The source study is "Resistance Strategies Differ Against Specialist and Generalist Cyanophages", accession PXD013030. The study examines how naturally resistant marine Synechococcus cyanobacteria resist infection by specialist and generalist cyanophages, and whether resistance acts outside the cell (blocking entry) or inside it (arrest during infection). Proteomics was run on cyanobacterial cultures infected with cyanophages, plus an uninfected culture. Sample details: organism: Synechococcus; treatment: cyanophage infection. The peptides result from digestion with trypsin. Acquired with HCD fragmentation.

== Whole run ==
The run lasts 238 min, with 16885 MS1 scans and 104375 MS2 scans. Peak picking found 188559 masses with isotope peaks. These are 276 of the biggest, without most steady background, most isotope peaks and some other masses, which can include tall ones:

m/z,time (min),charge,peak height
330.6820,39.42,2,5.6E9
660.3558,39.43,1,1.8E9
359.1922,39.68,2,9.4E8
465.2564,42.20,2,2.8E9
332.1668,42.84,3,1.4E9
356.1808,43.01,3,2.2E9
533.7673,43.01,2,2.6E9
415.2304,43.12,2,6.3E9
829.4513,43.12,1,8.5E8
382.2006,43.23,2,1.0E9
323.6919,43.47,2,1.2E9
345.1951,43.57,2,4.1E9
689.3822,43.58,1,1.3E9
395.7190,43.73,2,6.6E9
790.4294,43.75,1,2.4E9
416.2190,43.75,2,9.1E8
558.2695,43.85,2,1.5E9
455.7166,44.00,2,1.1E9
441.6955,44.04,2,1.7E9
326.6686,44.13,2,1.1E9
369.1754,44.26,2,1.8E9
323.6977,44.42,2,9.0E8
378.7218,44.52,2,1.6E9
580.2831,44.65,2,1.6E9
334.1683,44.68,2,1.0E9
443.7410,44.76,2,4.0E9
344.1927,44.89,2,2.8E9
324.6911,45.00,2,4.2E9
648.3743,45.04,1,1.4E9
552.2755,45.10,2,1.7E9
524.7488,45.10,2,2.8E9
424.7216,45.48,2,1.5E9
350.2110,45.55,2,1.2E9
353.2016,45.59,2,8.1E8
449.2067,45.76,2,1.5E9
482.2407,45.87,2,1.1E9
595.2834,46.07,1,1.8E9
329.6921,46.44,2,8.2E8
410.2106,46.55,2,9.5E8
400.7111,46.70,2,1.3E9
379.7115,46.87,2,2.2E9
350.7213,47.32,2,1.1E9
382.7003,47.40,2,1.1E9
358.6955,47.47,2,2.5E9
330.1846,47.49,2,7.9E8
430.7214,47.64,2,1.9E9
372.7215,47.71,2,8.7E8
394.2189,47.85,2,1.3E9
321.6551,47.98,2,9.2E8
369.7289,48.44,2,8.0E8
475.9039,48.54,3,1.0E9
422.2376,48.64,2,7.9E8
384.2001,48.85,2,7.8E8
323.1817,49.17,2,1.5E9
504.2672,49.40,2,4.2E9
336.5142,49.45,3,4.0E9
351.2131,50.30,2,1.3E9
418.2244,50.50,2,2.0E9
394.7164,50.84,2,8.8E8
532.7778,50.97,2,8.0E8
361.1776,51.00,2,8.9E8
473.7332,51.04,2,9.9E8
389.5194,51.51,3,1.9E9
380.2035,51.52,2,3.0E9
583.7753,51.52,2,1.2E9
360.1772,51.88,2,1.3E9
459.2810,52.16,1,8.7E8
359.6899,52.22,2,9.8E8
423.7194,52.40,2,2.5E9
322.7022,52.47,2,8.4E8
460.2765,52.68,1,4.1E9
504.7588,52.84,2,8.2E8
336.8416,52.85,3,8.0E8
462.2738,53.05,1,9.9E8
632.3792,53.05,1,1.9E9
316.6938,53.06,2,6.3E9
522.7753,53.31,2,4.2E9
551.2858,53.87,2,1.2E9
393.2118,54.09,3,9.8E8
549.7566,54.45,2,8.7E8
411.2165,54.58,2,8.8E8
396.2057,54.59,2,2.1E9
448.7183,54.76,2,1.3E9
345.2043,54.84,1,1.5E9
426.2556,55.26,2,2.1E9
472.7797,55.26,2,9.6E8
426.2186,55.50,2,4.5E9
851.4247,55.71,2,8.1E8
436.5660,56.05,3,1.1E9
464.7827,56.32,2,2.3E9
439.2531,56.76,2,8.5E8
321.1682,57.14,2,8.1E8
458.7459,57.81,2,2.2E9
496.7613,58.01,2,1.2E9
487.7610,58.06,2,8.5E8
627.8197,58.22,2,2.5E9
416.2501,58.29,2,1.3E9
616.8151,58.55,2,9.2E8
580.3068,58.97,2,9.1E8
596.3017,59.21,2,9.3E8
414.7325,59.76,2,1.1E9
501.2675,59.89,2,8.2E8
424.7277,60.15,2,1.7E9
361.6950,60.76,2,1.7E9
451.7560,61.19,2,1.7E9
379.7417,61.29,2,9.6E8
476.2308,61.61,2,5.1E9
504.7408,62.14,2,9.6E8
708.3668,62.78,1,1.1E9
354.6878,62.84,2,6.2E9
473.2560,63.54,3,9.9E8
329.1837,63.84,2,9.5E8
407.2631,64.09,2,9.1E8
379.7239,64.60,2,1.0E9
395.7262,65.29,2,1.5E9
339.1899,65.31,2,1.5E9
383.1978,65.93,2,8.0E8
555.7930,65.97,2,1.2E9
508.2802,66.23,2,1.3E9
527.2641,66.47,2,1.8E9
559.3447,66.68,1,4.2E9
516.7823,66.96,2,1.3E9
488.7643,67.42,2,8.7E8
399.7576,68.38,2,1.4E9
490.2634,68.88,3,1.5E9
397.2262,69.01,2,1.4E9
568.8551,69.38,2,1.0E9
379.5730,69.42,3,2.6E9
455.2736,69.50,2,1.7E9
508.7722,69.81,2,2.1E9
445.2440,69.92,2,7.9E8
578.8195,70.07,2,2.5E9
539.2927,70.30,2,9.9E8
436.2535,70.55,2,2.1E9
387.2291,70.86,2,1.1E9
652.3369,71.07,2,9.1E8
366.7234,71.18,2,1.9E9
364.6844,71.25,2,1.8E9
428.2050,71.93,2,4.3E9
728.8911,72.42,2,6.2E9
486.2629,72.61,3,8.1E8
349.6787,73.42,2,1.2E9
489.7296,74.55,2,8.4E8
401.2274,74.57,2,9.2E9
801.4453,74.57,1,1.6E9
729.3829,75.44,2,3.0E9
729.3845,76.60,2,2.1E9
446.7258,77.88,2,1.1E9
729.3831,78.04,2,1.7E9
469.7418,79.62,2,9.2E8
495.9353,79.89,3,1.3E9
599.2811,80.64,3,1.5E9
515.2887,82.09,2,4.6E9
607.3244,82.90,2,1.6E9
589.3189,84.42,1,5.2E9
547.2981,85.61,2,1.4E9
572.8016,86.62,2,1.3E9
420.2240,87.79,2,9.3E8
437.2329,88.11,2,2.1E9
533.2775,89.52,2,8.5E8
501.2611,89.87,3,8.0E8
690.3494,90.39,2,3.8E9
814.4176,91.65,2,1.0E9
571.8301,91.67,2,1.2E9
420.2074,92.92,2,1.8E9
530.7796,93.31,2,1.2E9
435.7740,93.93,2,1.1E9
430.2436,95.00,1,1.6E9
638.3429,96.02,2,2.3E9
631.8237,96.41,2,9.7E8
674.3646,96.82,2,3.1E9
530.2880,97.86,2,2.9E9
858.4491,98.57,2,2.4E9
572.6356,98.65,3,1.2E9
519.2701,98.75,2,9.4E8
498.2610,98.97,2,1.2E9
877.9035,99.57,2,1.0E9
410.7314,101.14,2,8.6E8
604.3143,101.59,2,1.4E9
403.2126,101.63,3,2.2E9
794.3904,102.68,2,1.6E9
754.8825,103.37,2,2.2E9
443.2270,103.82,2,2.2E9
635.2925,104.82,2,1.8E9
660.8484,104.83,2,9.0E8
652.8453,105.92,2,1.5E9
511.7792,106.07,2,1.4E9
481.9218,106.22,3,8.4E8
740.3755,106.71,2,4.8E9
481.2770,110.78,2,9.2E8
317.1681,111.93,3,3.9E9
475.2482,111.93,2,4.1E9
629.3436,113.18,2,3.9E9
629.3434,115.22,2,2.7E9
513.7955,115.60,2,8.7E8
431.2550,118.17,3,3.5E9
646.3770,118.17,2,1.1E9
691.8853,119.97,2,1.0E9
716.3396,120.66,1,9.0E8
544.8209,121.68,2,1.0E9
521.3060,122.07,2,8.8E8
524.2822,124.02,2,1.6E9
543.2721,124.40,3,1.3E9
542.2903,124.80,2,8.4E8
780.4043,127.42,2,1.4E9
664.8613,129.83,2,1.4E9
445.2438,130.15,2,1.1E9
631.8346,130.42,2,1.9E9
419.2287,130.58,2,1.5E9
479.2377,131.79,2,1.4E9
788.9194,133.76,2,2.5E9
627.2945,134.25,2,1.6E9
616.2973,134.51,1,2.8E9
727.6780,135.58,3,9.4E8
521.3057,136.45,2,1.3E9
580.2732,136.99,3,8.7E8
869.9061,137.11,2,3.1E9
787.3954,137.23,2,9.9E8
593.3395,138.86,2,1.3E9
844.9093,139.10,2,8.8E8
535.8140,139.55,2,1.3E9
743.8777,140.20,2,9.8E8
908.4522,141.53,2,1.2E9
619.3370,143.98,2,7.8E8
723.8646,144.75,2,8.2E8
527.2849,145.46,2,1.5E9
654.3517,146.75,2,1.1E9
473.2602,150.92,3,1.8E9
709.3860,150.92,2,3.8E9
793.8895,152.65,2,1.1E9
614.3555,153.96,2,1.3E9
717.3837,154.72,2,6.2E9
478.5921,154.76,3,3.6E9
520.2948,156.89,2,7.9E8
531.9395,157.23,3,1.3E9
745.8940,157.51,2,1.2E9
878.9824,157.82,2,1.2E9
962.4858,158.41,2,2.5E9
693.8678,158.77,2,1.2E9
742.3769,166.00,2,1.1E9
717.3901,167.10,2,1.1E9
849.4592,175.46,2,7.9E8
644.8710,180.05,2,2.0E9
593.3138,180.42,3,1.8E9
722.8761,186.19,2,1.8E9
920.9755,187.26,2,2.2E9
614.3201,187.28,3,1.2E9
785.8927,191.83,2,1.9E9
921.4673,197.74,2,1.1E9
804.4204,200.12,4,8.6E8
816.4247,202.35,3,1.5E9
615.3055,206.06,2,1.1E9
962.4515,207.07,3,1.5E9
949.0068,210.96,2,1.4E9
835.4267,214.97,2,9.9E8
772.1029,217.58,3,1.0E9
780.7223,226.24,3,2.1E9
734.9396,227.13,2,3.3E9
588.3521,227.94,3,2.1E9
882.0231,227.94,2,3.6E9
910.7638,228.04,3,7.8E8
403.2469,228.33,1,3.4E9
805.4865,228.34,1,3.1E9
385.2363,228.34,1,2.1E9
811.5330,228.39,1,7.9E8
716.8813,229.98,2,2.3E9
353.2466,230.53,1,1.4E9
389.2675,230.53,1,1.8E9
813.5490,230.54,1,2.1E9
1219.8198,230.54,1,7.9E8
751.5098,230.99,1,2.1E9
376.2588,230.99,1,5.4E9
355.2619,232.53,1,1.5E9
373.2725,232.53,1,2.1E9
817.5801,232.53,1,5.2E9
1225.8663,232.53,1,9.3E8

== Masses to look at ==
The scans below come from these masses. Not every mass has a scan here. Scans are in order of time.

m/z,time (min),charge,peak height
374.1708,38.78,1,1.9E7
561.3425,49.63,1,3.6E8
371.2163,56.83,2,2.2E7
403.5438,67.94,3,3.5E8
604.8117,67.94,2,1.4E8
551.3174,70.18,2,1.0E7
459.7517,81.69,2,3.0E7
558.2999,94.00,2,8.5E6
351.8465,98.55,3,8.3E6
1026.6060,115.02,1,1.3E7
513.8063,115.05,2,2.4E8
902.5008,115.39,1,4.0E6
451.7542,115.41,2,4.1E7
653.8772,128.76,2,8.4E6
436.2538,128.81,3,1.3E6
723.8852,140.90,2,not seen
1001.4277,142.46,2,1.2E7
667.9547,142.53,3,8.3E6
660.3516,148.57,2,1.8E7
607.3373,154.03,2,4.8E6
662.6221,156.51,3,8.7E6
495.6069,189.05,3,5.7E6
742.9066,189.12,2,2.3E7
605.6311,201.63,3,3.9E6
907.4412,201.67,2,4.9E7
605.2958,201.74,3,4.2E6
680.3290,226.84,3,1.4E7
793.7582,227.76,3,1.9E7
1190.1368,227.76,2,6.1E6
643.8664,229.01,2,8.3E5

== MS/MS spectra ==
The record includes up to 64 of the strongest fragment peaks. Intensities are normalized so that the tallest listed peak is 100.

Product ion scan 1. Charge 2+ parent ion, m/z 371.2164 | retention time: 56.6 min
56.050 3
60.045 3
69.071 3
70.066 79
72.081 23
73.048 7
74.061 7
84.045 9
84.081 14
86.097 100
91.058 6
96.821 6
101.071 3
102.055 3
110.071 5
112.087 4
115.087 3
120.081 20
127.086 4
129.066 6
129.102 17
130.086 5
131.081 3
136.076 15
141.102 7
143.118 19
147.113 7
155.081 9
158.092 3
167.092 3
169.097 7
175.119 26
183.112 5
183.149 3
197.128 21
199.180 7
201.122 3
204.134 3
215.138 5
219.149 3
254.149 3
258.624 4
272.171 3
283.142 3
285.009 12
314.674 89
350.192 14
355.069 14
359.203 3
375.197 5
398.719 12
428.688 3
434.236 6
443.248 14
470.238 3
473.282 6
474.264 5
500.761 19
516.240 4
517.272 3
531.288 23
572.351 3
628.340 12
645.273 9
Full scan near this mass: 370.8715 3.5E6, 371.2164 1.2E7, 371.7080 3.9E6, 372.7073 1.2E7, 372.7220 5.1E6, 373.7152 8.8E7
Proposed sequence: IPGVAER (0.99)
Fragment annotation:
mz,ion
70.066,immonium P
72.081,immonium V
84.045,immonium E-H2O
86.097,immonium L/I
102.055,immonium E
112.087,immonium R-NH3
127.086,PG-CO internal
155.081,PG internal
158.092,y1-NH3
175.119,y1
183.149,a2
254.149,PGV internal
314.674,y6++
375.197,y3
474.264,y4
531.288,y5
628.340,y6

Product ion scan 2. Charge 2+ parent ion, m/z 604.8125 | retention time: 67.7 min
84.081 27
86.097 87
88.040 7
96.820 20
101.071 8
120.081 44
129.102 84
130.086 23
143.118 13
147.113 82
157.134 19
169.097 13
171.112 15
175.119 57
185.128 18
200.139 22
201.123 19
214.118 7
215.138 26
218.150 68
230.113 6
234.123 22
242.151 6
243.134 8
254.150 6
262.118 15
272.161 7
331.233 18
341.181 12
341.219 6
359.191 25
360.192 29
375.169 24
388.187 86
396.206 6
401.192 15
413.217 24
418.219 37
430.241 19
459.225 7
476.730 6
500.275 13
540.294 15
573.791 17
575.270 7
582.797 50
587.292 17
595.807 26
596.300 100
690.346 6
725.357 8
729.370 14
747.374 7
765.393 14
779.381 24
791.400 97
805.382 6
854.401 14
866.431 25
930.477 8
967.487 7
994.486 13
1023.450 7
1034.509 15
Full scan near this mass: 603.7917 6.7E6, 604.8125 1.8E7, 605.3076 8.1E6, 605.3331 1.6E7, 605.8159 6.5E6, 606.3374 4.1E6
Proposed sequence: NFRPYTPGTR (0.90)
Fragment annotation:
mz,ion
120.081,immonium F
175.119,y1
234.123,a2
262.118,b2
396.206,y7++
401.192,b3-NH3
413.217,y4-NH3
418.219,b3
430.241,y4
459.225,PYTP internal
595.807,precursor-H2O++
596.300,precursor-NH3++
779.381,b6
791.400,y7
930.477,y8-NH3
1034.509,b9

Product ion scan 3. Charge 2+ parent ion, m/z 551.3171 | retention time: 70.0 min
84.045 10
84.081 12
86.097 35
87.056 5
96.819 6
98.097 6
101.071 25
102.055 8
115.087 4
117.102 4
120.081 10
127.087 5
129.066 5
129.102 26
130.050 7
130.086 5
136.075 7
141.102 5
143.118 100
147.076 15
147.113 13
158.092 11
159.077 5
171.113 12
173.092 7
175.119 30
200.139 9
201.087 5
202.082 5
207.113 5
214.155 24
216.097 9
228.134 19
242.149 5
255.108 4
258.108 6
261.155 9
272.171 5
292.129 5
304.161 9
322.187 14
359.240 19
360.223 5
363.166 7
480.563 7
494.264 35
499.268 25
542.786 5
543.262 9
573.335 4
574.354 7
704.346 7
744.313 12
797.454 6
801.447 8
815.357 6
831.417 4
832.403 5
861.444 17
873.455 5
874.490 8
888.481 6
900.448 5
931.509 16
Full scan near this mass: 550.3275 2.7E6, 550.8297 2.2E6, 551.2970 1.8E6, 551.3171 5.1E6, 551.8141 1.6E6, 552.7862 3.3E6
Proposed sequence: (+57.02)-IGSNVTIVNK (0.70)
Fragment annotation:
mz,ion
84.081,immonium K-NH3
86.097,immonium L/I
87.056,immonium N
129.102,y1-H2O
130.086,y1-NH3
143.118,a1
147.113,y1
171.113,b1
200.139,a2
228.134,b2
261.155,y2
360.223,y3
574.354,y5
874.490,y8

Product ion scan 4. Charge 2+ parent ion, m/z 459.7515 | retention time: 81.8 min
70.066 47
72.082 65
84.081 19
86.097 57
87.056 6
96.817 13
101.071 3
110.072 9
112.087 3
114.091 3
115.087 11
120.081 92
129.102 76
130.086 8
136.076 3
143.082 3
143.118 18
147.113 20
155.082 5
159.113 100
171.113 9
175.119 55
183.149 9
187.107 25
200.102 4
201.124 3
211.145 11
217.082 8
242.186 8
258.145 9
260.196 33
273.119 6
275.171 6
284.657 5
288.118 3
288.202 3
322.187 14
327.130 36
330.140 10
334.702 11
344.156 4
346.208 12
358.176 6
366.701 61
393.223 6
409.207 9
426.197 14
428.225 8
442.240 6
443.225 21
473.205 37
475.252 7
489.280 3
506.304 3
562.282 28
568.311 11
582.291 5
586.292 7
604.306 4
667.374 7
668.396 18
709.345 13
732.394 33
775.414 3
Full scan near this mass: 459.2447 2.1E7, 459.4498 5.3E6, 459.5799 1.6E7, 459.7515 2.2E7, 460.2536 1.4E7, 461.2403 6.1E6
Proposed sequence: SVPLM(+15.99)DIK (0.90)
Fragment annotation:
mz,ion
70.066,immonium P
72.082,immonium V
84.081,immonium K-NH3
86.097,immonium L/I
129.102,y1-H2O
130.086,y1-NH3
147.113,y1
159.113,a2
187.107,b2
260.196,y2
334.702,y6-CH4SO++
358.176,PLM(+15.99) internal
366.701,y6++
473.205,PLM(+15.99)D internal
586.292,PLM(+15.99)DI internal
668.396,y6-CH4SO
732.394,y6
Probable second peptide in the scan: IKPGGDVFSEAQK, 3+, precursor 459.24. Ions: b2 242.186, y2 275.171, y3 346.208, y4 475.252, y5 562.282, b6 568.311, b7 667.374, y6 709.345

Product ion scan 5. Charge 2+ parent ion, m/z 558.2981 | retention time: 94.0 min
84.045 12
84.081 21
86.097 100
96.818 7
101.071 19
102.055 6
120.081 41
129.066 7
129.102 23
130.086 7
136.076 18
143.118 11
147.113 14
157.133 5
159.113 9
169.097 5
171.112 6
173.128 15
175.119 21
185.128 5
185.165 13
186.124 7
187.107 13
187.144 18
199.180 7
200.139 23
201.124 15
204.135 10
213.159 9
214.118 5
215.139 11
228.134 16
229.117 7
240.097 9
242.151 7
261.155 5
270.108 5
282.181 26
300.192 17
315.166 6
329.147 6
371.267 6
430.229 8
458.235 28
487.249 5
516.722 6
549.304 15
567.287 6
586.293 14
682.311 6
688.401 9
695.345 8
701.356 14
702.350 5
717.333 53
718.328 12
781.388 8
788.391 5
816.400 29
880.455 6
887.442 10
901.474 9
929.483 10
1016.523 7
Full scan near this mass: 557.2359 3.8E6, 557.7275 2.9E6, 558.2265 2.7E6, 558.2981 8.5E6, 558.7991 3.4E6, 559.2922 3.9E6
Proposed sequence: VSLVMQPGER (0.99)
Fragment annotation:
mz,ion
84.045,immonium E-H2O
86.097,immonium L/I
101.071,immonium Q
102.055,immonium E
159.113,a2
169.097,b2-H2O
175.119,y1
187.107,b2
282.181,b3-H2O
300.192,b3
458.235,y4
586.293,y5
717.333,y6
816.400,y7
929.483,y8
1016.523,y9

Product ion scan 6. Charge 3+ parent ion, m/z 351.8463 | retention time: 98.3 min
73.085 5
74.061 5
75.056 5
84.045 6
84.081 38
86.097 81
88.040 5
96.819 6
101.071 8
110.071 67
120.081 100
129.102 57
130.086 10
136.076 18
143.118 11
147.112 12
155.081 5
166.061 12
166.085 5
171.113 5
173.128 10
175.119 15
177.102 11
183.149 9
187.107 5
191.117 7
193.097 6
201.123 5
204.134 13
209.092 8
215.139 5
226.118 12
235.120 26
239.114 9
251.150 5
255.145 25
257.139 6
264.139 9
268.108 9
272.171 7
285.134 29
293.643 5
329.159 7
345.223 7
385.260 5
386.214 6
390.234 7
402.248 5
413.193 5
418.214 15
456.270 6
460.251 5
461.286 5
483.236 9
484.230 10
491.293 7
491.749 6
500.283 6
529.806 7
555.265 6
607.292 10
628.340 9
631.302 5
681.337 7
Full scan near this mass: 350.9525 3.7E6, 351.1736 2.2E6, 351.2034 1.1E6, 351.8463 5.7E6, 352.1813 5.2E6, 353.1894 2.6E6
Proposed sequence: AFHQAFPHV (0.75)
Fragment annotation:
mz,ion
84.045,immonium Q-NH3
101.071,immonium Q
110.071,immonium H
120.081,immonium F
191.117,a2
255.145,y2
413.193,FHQ internal
418.214,y7++
483.236,y8-NH3++
484.230,b4
491.749,y8++
555.265,b5
681.337,y6-NH3

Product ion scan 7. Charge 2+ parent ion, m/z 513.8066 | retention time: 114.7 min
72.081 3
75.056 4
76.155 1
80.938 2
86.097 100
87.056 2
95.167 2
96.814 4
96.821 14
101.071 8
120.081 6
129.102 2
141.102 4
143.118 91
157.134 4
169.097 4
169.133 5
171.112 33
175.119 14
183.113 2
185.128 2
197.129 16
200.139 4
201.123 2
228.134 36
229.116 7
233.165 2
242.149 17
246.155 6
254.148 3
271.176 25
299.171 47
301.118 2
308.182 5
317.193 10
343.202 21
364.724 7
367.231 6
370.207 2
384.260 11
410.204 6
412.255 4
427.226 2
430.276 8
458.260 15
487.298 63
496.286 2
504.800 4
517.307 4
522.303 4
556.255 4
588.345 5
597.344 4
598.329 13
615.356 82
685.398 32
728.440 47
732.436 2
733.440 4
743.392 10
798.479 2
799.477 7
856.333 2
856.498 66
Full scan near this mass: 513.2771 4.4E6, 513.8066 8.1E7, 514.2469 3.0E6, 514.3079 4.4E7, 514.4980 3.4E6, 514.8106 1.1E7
Proposed sequence: GIGAIQGLAAR (0.99)
Fragment annotation:
mz,ion
86.097,immonium L/I
101.071,immonium Q
143.118,a2
157.134,AI-CO internal
171.112,b2
175.119,y1
185.128,AI internal
200.139,a3
228.134,b3
242.149,IQ internal
246.155,y2
271.176,a4
299.171,b4
308.182,y6++
317.193,y3
364.724,y7++
370.207,GAIQ internal
384.260,a5
412.255,b5
430.276,y4
487.298,y5
504.800,precursor-H2O++
522.303,b6-H2O
598.329,y6-NH3
615.356,y6
728.440,y7
799.477,y8
856.498,y9

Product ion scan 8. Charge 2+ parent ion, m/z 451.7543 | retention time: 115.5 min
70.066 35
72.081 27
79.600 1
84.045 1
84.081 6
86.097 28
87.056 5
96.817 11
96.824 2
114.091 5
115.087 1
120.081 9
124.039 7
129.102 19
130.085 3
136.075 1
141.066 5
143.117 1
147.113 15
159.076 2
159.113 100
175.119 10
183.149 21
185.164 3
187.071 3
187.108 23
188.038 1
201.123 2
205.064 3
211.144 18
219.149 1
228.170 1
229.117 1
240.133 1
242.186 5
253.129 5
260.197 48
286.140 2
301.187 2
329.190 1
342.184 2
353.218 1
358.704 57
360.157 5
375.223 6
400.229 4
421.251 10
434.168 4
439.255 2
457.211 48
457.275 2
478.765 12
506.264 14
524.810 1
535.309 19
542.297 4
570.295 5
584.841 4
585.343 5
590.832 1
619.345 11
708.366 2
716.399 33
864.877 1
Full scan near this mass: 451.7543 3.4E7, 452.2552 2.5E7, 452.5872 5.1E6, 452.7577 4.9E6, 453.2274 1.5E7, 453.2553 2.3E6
Against scan 4, the neutral mass is about 15.99 Da lighter. Recurring here: that scan's b2, y1 and y2. Moved by the same mass, divided by the ion's charge: scan 4's y6 to 716.399, y6++ to 358.704.
Proposed sequence: SVPLMDIK (0.99)
Fragment annotation:
mz,ion
70.066,immonium P
72.081,immonium V
84.081,immonium K-NH3
86.097,immonium L/I
129.102,y1-H2O
130.085,y1-NH3
147.113,y1
159.113,a2
183.149,PL-CO internal
187.108,b2
201.123,DI-CO internal
211.144,PL internal
229.117,DI internal
242.186,y2-H2O
260.197,y2
342.184,PLM internal
358.704,y6++
360.157,LMD internal
375.223,y3
457.211,PLMD internal
506.264,y4
570.295,PLMDI internal
619.345,y5
716.399,y6

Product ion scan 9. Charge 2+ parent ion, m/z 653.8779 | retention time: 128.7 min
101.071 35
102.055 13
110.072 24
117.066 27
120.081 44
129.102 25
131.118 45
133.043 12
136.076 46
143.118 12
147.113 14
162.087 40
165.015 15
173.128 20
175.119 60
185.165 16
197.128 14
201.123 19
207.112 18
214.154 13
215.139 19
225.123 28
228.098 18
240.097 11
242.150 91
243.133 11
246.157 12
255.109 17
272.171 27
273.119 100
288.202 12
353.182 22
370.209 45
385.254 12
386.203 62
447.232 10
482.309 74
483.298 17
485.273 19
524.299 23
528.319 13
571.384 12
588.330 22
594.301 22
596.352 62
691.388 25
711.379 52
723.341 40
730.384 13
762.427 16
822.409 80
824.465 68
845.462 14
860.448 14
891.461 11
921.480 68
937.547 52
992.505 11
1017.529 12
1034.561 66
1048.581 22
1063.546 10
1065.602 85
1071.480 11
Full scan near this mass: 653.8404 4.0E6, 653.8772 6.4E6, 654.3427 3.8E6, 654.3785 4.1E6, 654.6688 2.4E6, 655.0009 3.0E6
Proposed sequence: LQQLLDNPPLR (0.99)
Fragment annotation:
mz,ion
101.071,immonium Q
175.119,y1
214.154,a2
225.123,b2-NH3
242.150,b2
288.202,y2
353.182,b3-NH3
370.209,b3
385.254,y3
482.309,y4
483.298,b4
524.299,y9-H2O++
588.330,y10-H2O++
596.352,y5
711.379,y6
824.465,y7
937.547,y8
1048.581,y9-NH3
1065.602,y9

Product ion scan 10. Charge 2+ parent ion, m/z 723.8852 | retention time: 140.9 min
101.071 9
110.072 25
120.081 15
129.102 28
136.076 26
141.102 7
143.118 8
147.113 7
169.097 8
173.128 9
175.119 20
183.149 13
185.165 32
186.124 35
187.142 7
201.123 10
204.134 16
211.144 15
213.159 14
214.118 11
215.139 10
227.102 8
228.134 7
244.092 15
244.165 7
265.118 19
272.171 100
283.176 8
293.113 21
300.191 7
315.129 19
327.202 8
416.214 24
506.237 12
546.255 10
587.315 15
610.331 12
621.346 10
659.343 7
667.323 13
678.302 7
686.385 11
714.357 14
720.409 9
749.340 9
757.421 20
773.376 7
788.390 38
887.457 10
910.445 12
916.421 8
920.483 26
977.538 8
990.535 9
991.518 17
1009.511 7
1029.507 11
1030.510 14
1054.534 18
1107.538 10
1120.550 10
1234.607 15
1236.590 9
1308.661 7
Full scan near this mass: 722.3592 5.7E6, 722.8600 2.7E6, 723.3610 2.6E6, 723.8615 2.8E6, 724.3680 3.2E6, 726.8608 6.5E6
Proposed sequence: LVNEAYAVLSDPR (0.99)
Fragment annotation:
mz,ion
136.076,immonium Y
175.119,y1
185.165,a2
213.159,b2
272.171,y2
300.191,VLS internal
315.129,NEA internal
327.202,b3
587.315,y5
686.385,y6
757.421,y7
920.483,y8
991.518,y9
1234.607,y11

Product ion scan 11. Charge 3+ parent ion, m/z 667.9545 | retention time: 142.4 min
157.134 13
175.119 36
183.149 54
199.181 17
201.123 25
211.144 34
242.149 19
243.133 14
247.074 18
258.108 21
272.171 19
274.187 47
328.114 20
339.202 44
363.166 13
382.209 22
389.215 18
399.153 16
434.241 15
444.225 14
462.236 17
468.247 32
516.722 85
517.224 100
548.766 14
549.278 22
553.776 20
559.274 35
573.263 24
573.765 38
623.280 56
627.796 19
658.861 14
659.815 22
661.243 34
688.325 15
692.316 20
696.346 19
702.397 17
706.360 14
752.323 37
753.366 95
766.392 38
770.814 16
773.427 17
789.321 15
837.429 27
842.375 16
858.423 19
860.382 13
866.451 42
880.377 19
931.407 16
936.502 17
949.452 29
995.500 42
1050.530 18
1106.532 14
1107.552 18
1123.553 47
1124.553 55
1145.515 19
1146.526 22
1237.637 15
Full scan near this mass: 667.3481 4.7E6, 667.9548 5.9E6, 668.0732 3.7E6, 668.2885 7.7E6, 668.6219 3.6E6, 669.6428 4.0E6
Proposed sequence: VGSAFPDDAFDQESM(+15.99)DVR (0.90)
Fragment annotation:
mz,ion
175.119,y1
274.187,y2
389.215,y3
434.241,a5
444.225,b5-H2O
462.236,b5
623.280,y5
688.325,y6-CH4SO
752.323,y6
770.814,y13++
842.375,b9-H2O
860.382,b9
880.377,y7
931.407,y8-CH4SO

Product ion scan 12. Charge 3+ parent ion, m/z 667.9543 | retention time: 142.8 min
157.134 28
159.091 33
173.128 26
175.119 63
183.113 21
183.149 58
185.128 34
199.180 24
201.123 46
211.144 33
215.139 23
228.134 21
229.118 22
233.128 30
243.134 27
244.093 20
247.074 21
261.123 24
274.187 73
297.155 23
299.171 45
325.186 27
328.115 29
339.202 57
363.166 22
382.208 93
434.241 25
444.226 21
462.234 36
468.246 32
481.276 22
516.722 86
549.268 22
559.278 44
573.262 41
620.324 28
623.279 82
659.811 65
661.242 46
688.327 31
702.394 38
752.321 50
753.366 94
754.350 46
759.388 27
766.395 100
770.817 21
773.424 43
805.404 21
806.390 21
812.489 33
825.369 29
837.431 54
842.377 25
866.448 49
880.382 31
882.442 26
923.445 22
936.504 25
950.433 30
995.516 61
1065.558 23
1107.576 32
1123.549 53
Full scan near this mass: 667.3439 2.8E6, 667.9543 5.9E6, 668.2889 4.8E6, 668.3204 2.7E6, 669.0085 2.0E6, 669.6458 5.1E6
The same precursor as scan 11 and at about the same time. Recurring here: scan 11's b5, y1, y2, y5, y6, y7 and y13++.
Proposed sequence: VGSAFPDDAFDQESM(+15.99)DVR (0.90)
Fragment annotation:
mz,ion
175.119,y1
274.187,y2
297.155,b4-H2O
434.241,a5
444.226,b5-H2O
462.234,b5
623.279,y5
688.327,y6-CH4SO
752.321,y6
770.817,y13++
842.377,b9-H2O
880.382,y7

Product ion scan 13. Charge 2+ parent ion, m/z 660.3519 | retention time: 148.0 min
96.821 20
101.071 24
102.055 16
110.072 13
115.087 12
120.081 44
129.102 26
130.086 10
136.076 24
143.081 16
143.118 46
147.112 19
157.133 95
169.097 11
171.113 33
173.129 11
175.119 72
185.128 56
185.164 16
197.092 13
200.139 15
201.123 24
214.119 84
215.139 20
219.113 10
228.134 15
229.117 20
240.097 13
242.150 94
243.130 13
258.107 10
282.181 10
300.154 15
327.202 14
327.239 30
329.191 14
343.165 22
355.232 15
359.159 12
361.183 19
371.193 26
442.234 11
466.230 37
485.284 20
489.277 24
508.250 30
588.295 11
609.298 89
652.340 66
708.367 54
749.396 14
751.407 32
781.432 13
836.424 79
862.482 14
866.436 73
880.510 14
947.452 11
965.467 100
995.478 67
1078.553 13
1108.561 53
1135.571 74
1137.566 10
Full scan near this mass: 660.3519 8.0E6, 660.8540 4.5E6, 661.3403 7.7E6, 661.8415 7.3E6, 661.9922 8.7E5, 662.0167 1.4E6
Proposed sequence: ALGLEQVTFADR (0.99)
Fragment annotation:
mz,ion
101.071,immonium Q
102.055,immonium E
120.081,immonium F
143.118,LG-CO internal
157.133,a2
171.113,LG internal
173.129,VT-CO internal
175.119,y1
185.128,b2
200.139,QV-CO internal
201.123,VT internal
219.113,FA internal
228.134,QV internal
240.097,EQ-H2O internal
242.150,b3
258.107,EQ internal
300.154,GLE internal
327.239,a4
355.232,b4
361.183,y3
371.193,LEQ internal
508.250,y4
609.298,y5
708.367,y6
836.424,y7
947.452,y8-H2O
965.467,y8
1078.553,y9
1135.571,y10

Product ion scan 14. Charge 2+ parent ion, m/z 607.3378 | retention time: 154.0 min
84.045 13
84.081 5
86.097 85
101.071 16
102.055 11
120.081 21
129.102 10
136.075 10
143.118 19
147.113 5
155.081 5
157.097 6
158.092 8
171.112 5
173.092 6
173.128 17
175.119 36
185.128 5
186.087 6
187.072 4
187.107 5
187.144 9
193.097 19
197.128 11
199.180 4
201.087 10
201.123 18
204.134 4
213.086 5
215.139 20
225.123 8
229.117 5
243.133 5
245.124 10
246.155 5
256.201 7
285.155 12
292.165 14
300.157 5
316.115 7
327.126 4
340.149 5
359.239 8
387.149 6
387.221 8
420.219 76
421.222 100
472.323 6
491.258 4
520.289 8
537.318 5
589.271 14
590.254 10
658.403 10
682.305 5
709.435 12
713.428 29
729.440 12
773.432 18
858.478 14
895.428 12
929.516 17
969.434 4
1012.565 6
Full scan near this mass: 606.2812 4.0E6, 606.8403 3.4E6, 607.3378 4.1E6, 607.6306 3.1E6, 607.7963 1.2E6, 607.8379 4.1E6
Proposed sequence: VGQAEAWLLAR (0.99)
Fragment annotation:
mz,ion
84.045,immonium E-H2O
86.097,immonium L/I
101.071,immonium Q
102.055,immonium E
129.102,a2
157.097,b2
158.092,y1-NH3
175.119,y1
246.155,y2
285.155,b3
359.239,y3
472.323,y4
520.289,y9-H2O++
658.403,y5
729.440,y6
858.478,y7
929.516,y8

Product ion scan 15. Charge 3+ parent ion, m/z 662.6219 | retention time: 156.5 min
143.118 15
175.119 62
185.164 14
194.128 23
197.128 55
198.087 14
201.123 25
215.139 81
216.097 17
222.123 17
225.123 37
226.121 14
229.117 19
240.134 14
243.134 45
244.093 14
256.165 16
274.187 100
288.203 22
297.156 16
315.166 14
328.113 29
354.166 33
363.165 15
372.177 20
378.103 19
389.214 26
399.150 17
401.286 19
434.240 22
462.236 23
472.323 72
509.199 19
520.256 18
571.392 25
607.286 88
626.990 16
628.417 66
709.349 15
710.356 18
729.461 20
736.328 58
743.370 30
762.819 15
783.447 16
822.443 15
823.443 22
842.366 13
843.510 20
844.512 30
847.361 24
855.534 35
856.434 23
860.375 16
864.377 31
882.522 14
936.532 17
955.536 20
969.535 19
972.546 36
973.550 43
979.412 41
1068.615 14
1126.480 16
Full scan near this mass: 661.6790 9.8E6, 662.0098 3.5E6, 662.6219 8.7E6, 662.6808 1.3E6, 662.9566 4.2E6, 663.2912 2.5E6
Against scan 12, the neutral mass is about 16.00 Da lighter. Recurring here: scan 12's b5, y1 and y2. Moved by the same mass, divided by the ion's charge: that scan's y5 to 607.286, y6 to 736.328, y13++ to 762.819.
Proposed sequence: VGSAFPDDAFDQESMDVR (0.99)
Fragment annotation:
mz,ion
175.119,y1
198.087,GSA-H2O internal
216.097,GSA internal
226.121,b3-H2O
274.187,y2
297.156,b4-H2O
315.166,b4
328.113,PDD internal
363.165,GSAF internal
389.214,y3
399.150,PDDA internal
434.240,a5
462.236,b5
520.256,y4
607.286,y5
736.328,y6
762.819,y13++
842.366,b9-H2O
847.361,y7-NH3
860.375,b9
979.412,y8
1126.480,y9

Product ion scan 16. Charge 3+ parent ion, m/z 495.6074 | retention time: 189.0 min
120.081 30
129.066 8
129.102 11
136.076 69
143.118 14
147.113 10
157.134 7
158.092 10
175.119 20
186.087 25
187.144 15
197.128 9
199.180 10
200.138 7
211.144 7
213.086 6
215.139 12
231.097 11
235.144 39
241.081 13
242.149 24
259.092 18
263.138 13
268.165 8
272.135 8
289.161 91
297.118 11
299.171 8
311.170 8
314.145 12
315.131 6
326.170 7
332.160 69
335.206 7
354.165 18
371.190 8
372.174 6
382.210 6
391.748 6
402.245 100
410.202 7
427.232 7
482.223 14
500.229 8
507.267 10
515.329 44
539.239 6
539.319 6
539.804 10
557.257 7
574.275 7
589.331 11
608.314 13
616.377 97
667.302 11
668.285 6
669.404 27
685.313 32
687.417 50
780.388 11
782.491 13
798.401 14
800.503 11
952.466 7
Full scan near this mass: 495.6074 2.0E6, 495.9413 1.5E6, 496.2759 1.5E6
Proposed sequence: EELQGQIATLLGGR (0.99)
Fragment annotation:
mz,ion
158.092,y1-NH3
175.119,y1
186.087,QG internal
187.144,TL-CO internal
197.128,TL-H2O internal
215.139,TL internal
231.097,a2
241.081,b2-H2O
242.149,LQ internal
259.092,b2
272.135,y3-NH3
289.161,y3
299.171,LQG internal
314.145,QGQ internal
335.206,y7-H2O++
354.165,b3-H2O
371.190,ELQ internal
372.174,b3
391.748,y8-H2O++
402.245,y4
427.232,LQGQ internal
482.223,b4-H2O
500.229,b4
515.329,y5
539.239,b5-H2O
557.257,b5
616.377,y6
667.302,b6-H2O
668.285,b6-NH3
669.404,y7-H2O
685.313,b6
687.417,y7
780.388,b7-H2O
782.491,y8-H2O
798.401,b7
800.503,y8
952.466,b9-H2O

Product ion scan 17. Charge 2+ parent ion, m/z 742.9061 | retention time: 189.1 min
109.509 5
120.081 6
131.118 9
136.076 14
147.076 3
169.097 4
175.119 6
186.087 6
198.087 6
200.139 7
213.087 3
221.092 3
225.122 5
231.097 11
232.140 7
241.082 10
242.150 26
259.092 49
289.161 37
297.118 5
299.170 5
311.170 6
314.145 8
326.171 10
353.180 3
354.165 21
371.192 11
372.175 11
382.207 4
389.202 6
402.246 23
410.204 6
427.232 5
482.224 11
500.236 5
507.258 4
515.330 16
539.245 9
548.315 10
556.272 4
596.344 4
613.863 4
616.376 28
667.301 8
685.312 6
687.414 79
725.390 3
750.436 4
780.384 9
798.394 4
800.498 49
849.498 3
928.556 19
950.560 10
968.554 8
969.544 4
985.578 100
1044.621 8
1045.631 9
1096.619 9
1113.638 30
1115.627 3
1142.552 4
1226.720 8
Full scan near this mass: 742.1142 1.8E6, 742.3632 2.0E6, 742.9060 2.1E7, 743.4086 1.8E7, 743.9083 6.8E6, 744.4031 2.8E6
The same neutral mass as scan 16, at another charge and at about the same time. The peaks in common include scan 16's b7, y1, y3, y4, y5, y6, y7 and y8.
Proposed sequence: EELQGQIATLLGGR (0.99)
Fragment annotation:
mz,ion
175.119,y1
186.087,QG internal
231.097,a2
232.140,y2
241.082,b2-H2O
242.150,LQ internal
259.092,b2
289.161,y3
299.170,LQG internal
314.145,QGQ internal
353.180,ELQ-H2O internal
354.165,b3-H2O
371.192,ELQ internal
372.175,b3
402.246,y4
427.232,LQGQ internal
482.224,b4-H2O
500.236,b4
515.330,y5
539.245,b5-H2O
548.315,y11-H2O++
613.863,y12++
616.376,y6
667.301,b6-H2O
685.312,b6
687.414,y7
780.384,b7-H2O
798.394,b7
800.498,y8
928.556,y9
968.554,y10-NH3
985.578,y10
1096.619,y11-NH3
1113.638,y11
1226.720,y12

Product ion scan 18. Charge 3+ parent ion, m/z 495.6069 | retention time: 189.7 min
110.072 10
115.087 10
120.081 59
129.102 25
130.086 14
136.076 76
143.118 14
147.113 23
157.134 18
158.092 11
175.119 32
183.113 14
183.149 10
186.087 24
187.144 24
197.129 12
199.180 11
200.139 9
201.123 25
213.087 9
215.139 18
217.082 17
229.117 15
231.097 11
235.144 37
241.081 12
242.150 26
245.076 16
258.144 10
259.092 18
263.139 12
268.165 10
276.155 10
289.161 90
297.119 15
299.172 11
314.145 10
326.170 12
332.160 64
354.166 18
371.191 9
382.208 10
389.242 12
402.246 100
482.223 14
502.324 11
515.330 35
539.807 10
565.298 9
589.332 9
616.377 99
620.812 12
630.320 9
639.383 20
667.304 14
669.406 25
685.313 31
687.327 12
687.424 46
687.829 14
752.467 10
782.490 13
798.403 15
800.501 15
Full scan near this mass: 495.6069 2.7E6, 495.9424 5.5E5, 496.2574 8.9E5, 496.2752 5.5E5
Same neutral mass as scan 17, in a different charge state. Recurring here: that scan's b6, b7, y1, y3, y4, y5, y6 and y8.
Proposed sequence: EELQGQIATLLGGR (0.99)
Fragment annotation:
mz,ion
158.092,y1-NH3
175.119,y1
186.087,QG internal
187.144,TL-CO internal
197.129,TL-H2O internal
215.139,TL internal
231.097,a2
241.081,b2-H2O
242.150,LQ internal
259.092,b2
289.161,y3
299.172,LQG internal
314.145,QGQ internal
354.166,b3-H2O
371.191,ELQ internal
402.246,y4
482.223,b4-H2O
515.330,y5
616.377,y6
667.304,b6-H2O
669.406,y7-H2O
685.313,b6
782.490,y8-H2O
798.403,b7
800.501,y8
Probable second peptide in the scan: LDEDDFLHIIEK, 3+, precursor 496.25. Ions: y1 147.113, b2 229.117, y2 276.155, y3 389.242, y4 502.324, y5 639.383, y6 752.467

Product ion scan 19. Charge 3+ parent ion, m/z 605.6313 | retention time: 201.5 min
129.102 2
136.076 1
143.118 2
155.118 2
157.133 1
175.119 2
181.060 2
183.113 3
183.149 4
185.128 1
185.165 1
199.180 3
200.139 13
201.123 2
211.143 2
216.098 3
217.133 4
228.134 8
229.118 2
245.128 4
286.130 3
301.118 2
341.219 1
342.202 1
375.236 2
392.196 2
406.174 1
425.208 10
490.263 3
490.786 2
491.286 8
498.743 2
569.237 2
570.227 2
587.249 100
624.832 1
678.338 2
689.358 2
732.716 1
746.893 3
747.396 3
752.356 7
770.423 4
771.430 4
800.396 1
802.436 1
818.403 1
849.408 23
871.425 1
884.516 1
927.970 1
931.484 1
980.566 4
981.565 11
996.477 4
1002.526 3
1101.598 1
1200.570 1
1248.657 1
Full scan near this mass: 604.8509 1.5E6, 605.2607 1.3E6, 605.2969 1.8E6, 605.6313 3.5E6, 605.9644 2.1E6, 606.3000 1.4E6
Proposed sequence: GAVLASDGFFPFDDTVR picked at isotope +1 (0.99)
Fragment annotation:
mz,ion
175.119,y1
200.139,a3
228.134,b3
341.219,b4
375.236,y3
392.196,FFP internal
425.208,y7++
490.263,y4
498.743,y8++
752.356,y6
800.396,b9-H2O
818.403,b9
849.408,y7
996.477,y8
1200.570,y10

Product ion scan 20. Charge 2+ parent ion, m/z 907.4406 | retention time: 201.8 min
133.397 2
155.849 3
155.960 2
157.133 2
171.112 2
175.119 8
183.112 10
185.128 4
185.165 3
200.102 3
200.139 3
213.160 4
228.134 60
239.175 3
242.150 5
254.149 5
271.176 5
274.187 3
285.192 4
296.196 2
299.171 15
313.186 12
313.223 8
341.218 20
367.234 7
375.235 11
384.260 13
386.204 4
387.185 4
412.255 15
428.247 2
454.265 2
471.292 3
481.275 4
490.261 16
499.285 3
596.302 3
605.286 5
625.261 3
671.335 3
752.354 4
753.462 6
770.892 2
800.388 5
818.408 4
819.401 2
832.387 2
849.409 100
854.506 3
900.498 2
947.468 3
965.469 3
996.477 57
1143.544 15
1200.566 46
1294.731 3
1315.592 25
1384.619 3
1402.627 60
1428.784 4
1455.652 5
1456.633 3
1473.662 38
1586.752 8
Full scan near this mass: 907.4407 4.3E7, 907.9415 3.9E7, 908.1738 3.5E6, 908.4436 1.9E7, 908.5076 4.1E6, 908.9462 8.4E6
Proposed sequence: GAVLASDGFFPFDDTVR (0.99)
Fragment annotation:
mz,ion
157.133,LA-CO internal
171.112,AV internal
175.119,y1
185.128,LA internal
185.165,VL-CO internal
200.139,a3
213.160,VL internal
228.134,b3
274.187,y2
313.223,a4
341.218,b4
375.235,y3
384.260,a5
387.185,LASD internal
412.255,b5
471.292,a6
481.275,b6-H2O
490.261,y4
499.285,b6
596.302,b7-H2O
605.286,y5
671.335,b8
752.354,y6
800.388,b9-H2O
818.408,b9
832.387,y7-NH3
849.409,y7
947.468,b10-H2O
965.469,b10
996.477,y8
1143.544,y9
1200.566,y10
1315.592,y11
1384.619,y12-H2O
1402.627,y12
1455.652,y13-H2O
1456.633,y13-NH3
1473.662,y13
1586.752,y14

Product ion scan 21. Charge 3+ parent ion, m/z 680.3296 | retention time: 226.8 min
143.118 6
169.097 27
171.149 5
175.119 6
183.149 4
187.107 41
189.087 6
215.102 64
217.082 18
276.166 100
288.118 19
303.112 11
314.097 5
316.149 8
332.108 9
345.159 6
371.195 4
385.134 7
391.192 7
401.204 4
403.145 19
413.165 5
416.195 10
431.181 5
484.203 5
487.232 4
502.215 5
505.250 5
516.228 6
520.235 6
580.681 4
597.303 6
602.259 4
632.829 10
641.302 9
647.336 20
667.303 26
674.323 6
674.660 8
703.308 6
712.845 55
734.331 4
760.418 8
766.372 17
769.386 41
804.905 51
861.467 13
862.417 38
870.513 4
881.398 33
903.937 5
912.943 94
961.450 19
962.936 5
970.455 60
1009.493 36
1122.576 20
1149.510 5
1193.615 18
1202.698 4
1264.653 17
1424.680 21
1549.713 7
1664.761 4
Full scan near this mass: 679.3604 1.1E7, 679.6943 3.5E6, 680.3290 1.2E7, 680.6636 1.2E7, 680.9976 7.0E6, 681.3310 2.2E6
Proposed sequence: VDTDAIC(+57.02)AAIKDVFEDTR (0.99)
Fragment annotation:
mz,ion
175.119,y1
187.107,a2
189.087,DT-CO internal
215.102,b2
217.082,DT internal
276.166,y2
288.118,TDA internal
303.112,C(+57.02)AA internal
314.097,DTD-H2O internal
316.149,b3
332.108,DTD internal
345.159,AIC(+57.02) internal
391.192,y3
401.204,TDAI internal
403.145,DTDA internal
413.165,b4-H2O
416.195,AIC(+57.02)A internal
431.181,b4
484.203,b5-H2O
502.215,b5
505.250,y8++
520.235,y4
632.829,y11++
667.303,y5
674.323,precursor-H2O+++
674.660,precursor-H2O+++ iso1
712.845,y12++
766.372,y6
769.386,y13++
804.905,y14++
862.417,y15++
881.398,y7
903.937,y16-H2O++
912.943,y16++
961.450,y17-H2O++
970.455,y17++
1009.493,y8
1122.576,y9
1193.615,y10
1264.653,y11
1424.680,y12

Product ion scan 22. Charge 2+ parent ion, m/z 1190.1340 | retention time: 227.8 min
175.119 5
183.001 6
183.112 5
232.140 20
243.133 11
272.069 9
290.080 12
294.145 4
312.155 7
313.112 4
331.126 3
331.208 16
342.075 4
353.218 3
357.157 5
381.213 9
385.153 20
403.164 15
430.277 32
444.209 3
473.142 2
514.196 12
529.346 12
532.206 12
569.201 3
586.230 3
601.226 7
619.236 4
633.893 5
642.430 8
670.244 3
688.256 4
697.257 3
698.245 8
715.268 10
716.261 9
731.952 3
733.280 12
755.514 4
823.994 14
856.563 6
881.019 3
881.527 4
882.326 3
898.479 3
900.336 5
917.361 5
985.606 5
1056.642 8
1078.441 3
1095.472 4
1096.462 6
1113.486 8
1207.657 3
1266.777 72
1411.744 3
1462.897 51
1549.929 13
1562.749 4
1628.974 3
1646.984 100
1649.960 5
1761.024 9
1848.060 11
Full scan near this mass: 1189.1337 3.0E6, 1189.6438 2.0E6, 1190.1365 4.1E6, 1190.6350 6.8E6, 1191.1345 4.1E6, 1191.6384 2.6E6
Proposed sequence: EC(+57.02)LESNPSPVPLAETLLVVVGR (0.99)
Fragment annotation:
mz,ion
175.119,y1
232.140,y2
243.133,LE internal
272.069,b2-H2O
290.080,b2
313.112,ESN-H2O internal
331.126,ESN internal
331.208,y3
381.213,PSPV internal
385.153,b3-H2O
403.164,b3
430.277,y4
444.209,LESN internal
514.196,b4-H2O
529.346,y5
532.206,b4
601.226,b5-H2O
619.236,b5
633.893,y12++
642.430,y6
715.268,b6-H2O
716.261,b6-NH3
731.952,y14++
733.280,b6
755.514,y7
823.994,y16++
856.563,y8
881.019,y17++
881.527,y17++ iso1
900.336,b8-NH3
917.361,b8
985.606,y9
1056.642,y10
1095.472,b10-H2O
1096.462,b10-NH3
1113.486,b10
1266.777,y12
1462.897,y14
1549.929,y15
1628.974,y16-H2O
1646.984,y16
1761.024,y17
1848.060,y18

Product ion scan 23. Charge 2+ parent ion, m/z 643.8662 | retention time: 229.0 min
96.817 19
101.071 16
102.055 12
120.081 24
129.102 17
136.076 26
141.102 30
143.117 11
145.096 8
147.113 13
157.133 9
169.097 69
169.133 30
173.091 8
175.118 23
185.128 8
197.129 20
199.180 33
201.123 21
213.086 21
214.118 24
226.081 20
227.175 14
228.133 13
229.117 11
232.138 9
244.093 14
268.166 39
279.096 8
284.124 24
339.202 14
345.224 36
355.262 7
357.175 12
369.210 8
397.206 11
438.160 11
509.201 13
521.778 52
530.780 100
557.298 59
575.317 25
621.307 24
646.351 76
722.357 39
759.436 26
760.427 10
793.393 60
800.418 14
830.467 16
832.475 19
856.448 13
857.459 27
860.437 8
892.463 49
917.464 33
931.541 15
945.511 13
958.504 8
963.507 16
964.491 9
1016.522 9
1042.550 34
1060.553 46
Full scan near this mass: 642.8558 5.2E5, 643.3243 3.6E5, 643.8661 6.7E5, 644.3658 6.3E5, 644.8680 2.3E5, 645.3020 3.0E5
Proposed sequence: LIPAVATGNQFR (0.99)
Fragment annotation:
mz,ion
101.071,immonium Q
120.081,immonium F
175.118,y1
199.180,a2
227.175,b2
268.166,PAV internal
339.202,PAVA internal
521.778,y10-H2O++
530.780,y10++
621.307,y5
722.357,y6
793.393,y7
892.463,y8
963.507,y9
1042.550,y10-H2O
1060.553,y10

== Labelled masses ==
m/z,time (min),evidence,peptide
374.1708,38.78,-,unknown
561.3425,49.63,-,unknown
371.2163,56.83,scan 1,IPGVAER
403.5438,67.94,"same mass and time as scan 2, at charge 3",NFRPYTPGTR
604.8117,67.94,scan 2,NFRPYTPGTR
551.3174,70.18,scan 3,(+57.02)-IGSNVTIVNK (uncertain)
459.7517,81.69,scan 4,SVPLM(+15.99)DIK
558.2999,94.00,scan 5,VSLVMQPGER
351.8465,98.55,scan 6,AFHQAFPHV (uncertain)
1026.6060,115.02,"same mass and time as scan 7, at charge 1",GIGAIQGLAAR
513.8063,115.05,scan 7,GIGAIQGLAAR
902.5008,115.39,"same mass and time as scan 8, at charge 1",SVPLMDIK
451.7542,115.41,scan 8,SVPLMDIK
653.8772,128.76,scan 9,LQQLLDNPPLR
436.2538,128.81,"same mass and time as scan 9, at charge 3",LQQLLDNPPLR
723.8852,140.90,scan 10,LVNEAYAVLSDPR
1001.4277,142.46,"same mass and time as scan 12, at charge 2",VGSAFPDDAFDQESM(+15.99)DVR
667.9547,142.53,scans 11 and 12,VGSAFPDDAFDQESM(+15.99)DVR
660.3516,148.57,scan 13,ALGLEQVTFADR
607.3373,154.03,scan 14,VGQAEAWLLAR
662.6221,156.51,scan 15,VGSAFPDDAFDQESMDVR
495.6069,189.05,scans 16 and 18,EELQGQIATLLGGR
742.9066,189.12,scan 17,EELQGQIATLLGGR
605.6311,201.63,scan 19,GAVLASDGFFPFDDTVR picked at isotope +1
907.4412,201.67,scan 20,GAVLASDGFFPFDDTVR
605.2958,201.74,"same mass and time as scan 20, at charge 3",GAVLASDGFFPFDDTVR
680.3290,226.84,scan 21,VDTDAIC(+57.02)AAIKDVFEDTR
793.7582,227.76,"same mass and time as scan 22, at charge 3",EC(+57.02)LESNPSPVPLAETLLVVVGR
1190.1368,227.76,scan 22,EC(+57.02)LESNPSPVPLAETLLVVVGR
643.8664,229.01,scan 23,LIPAVATGNQFR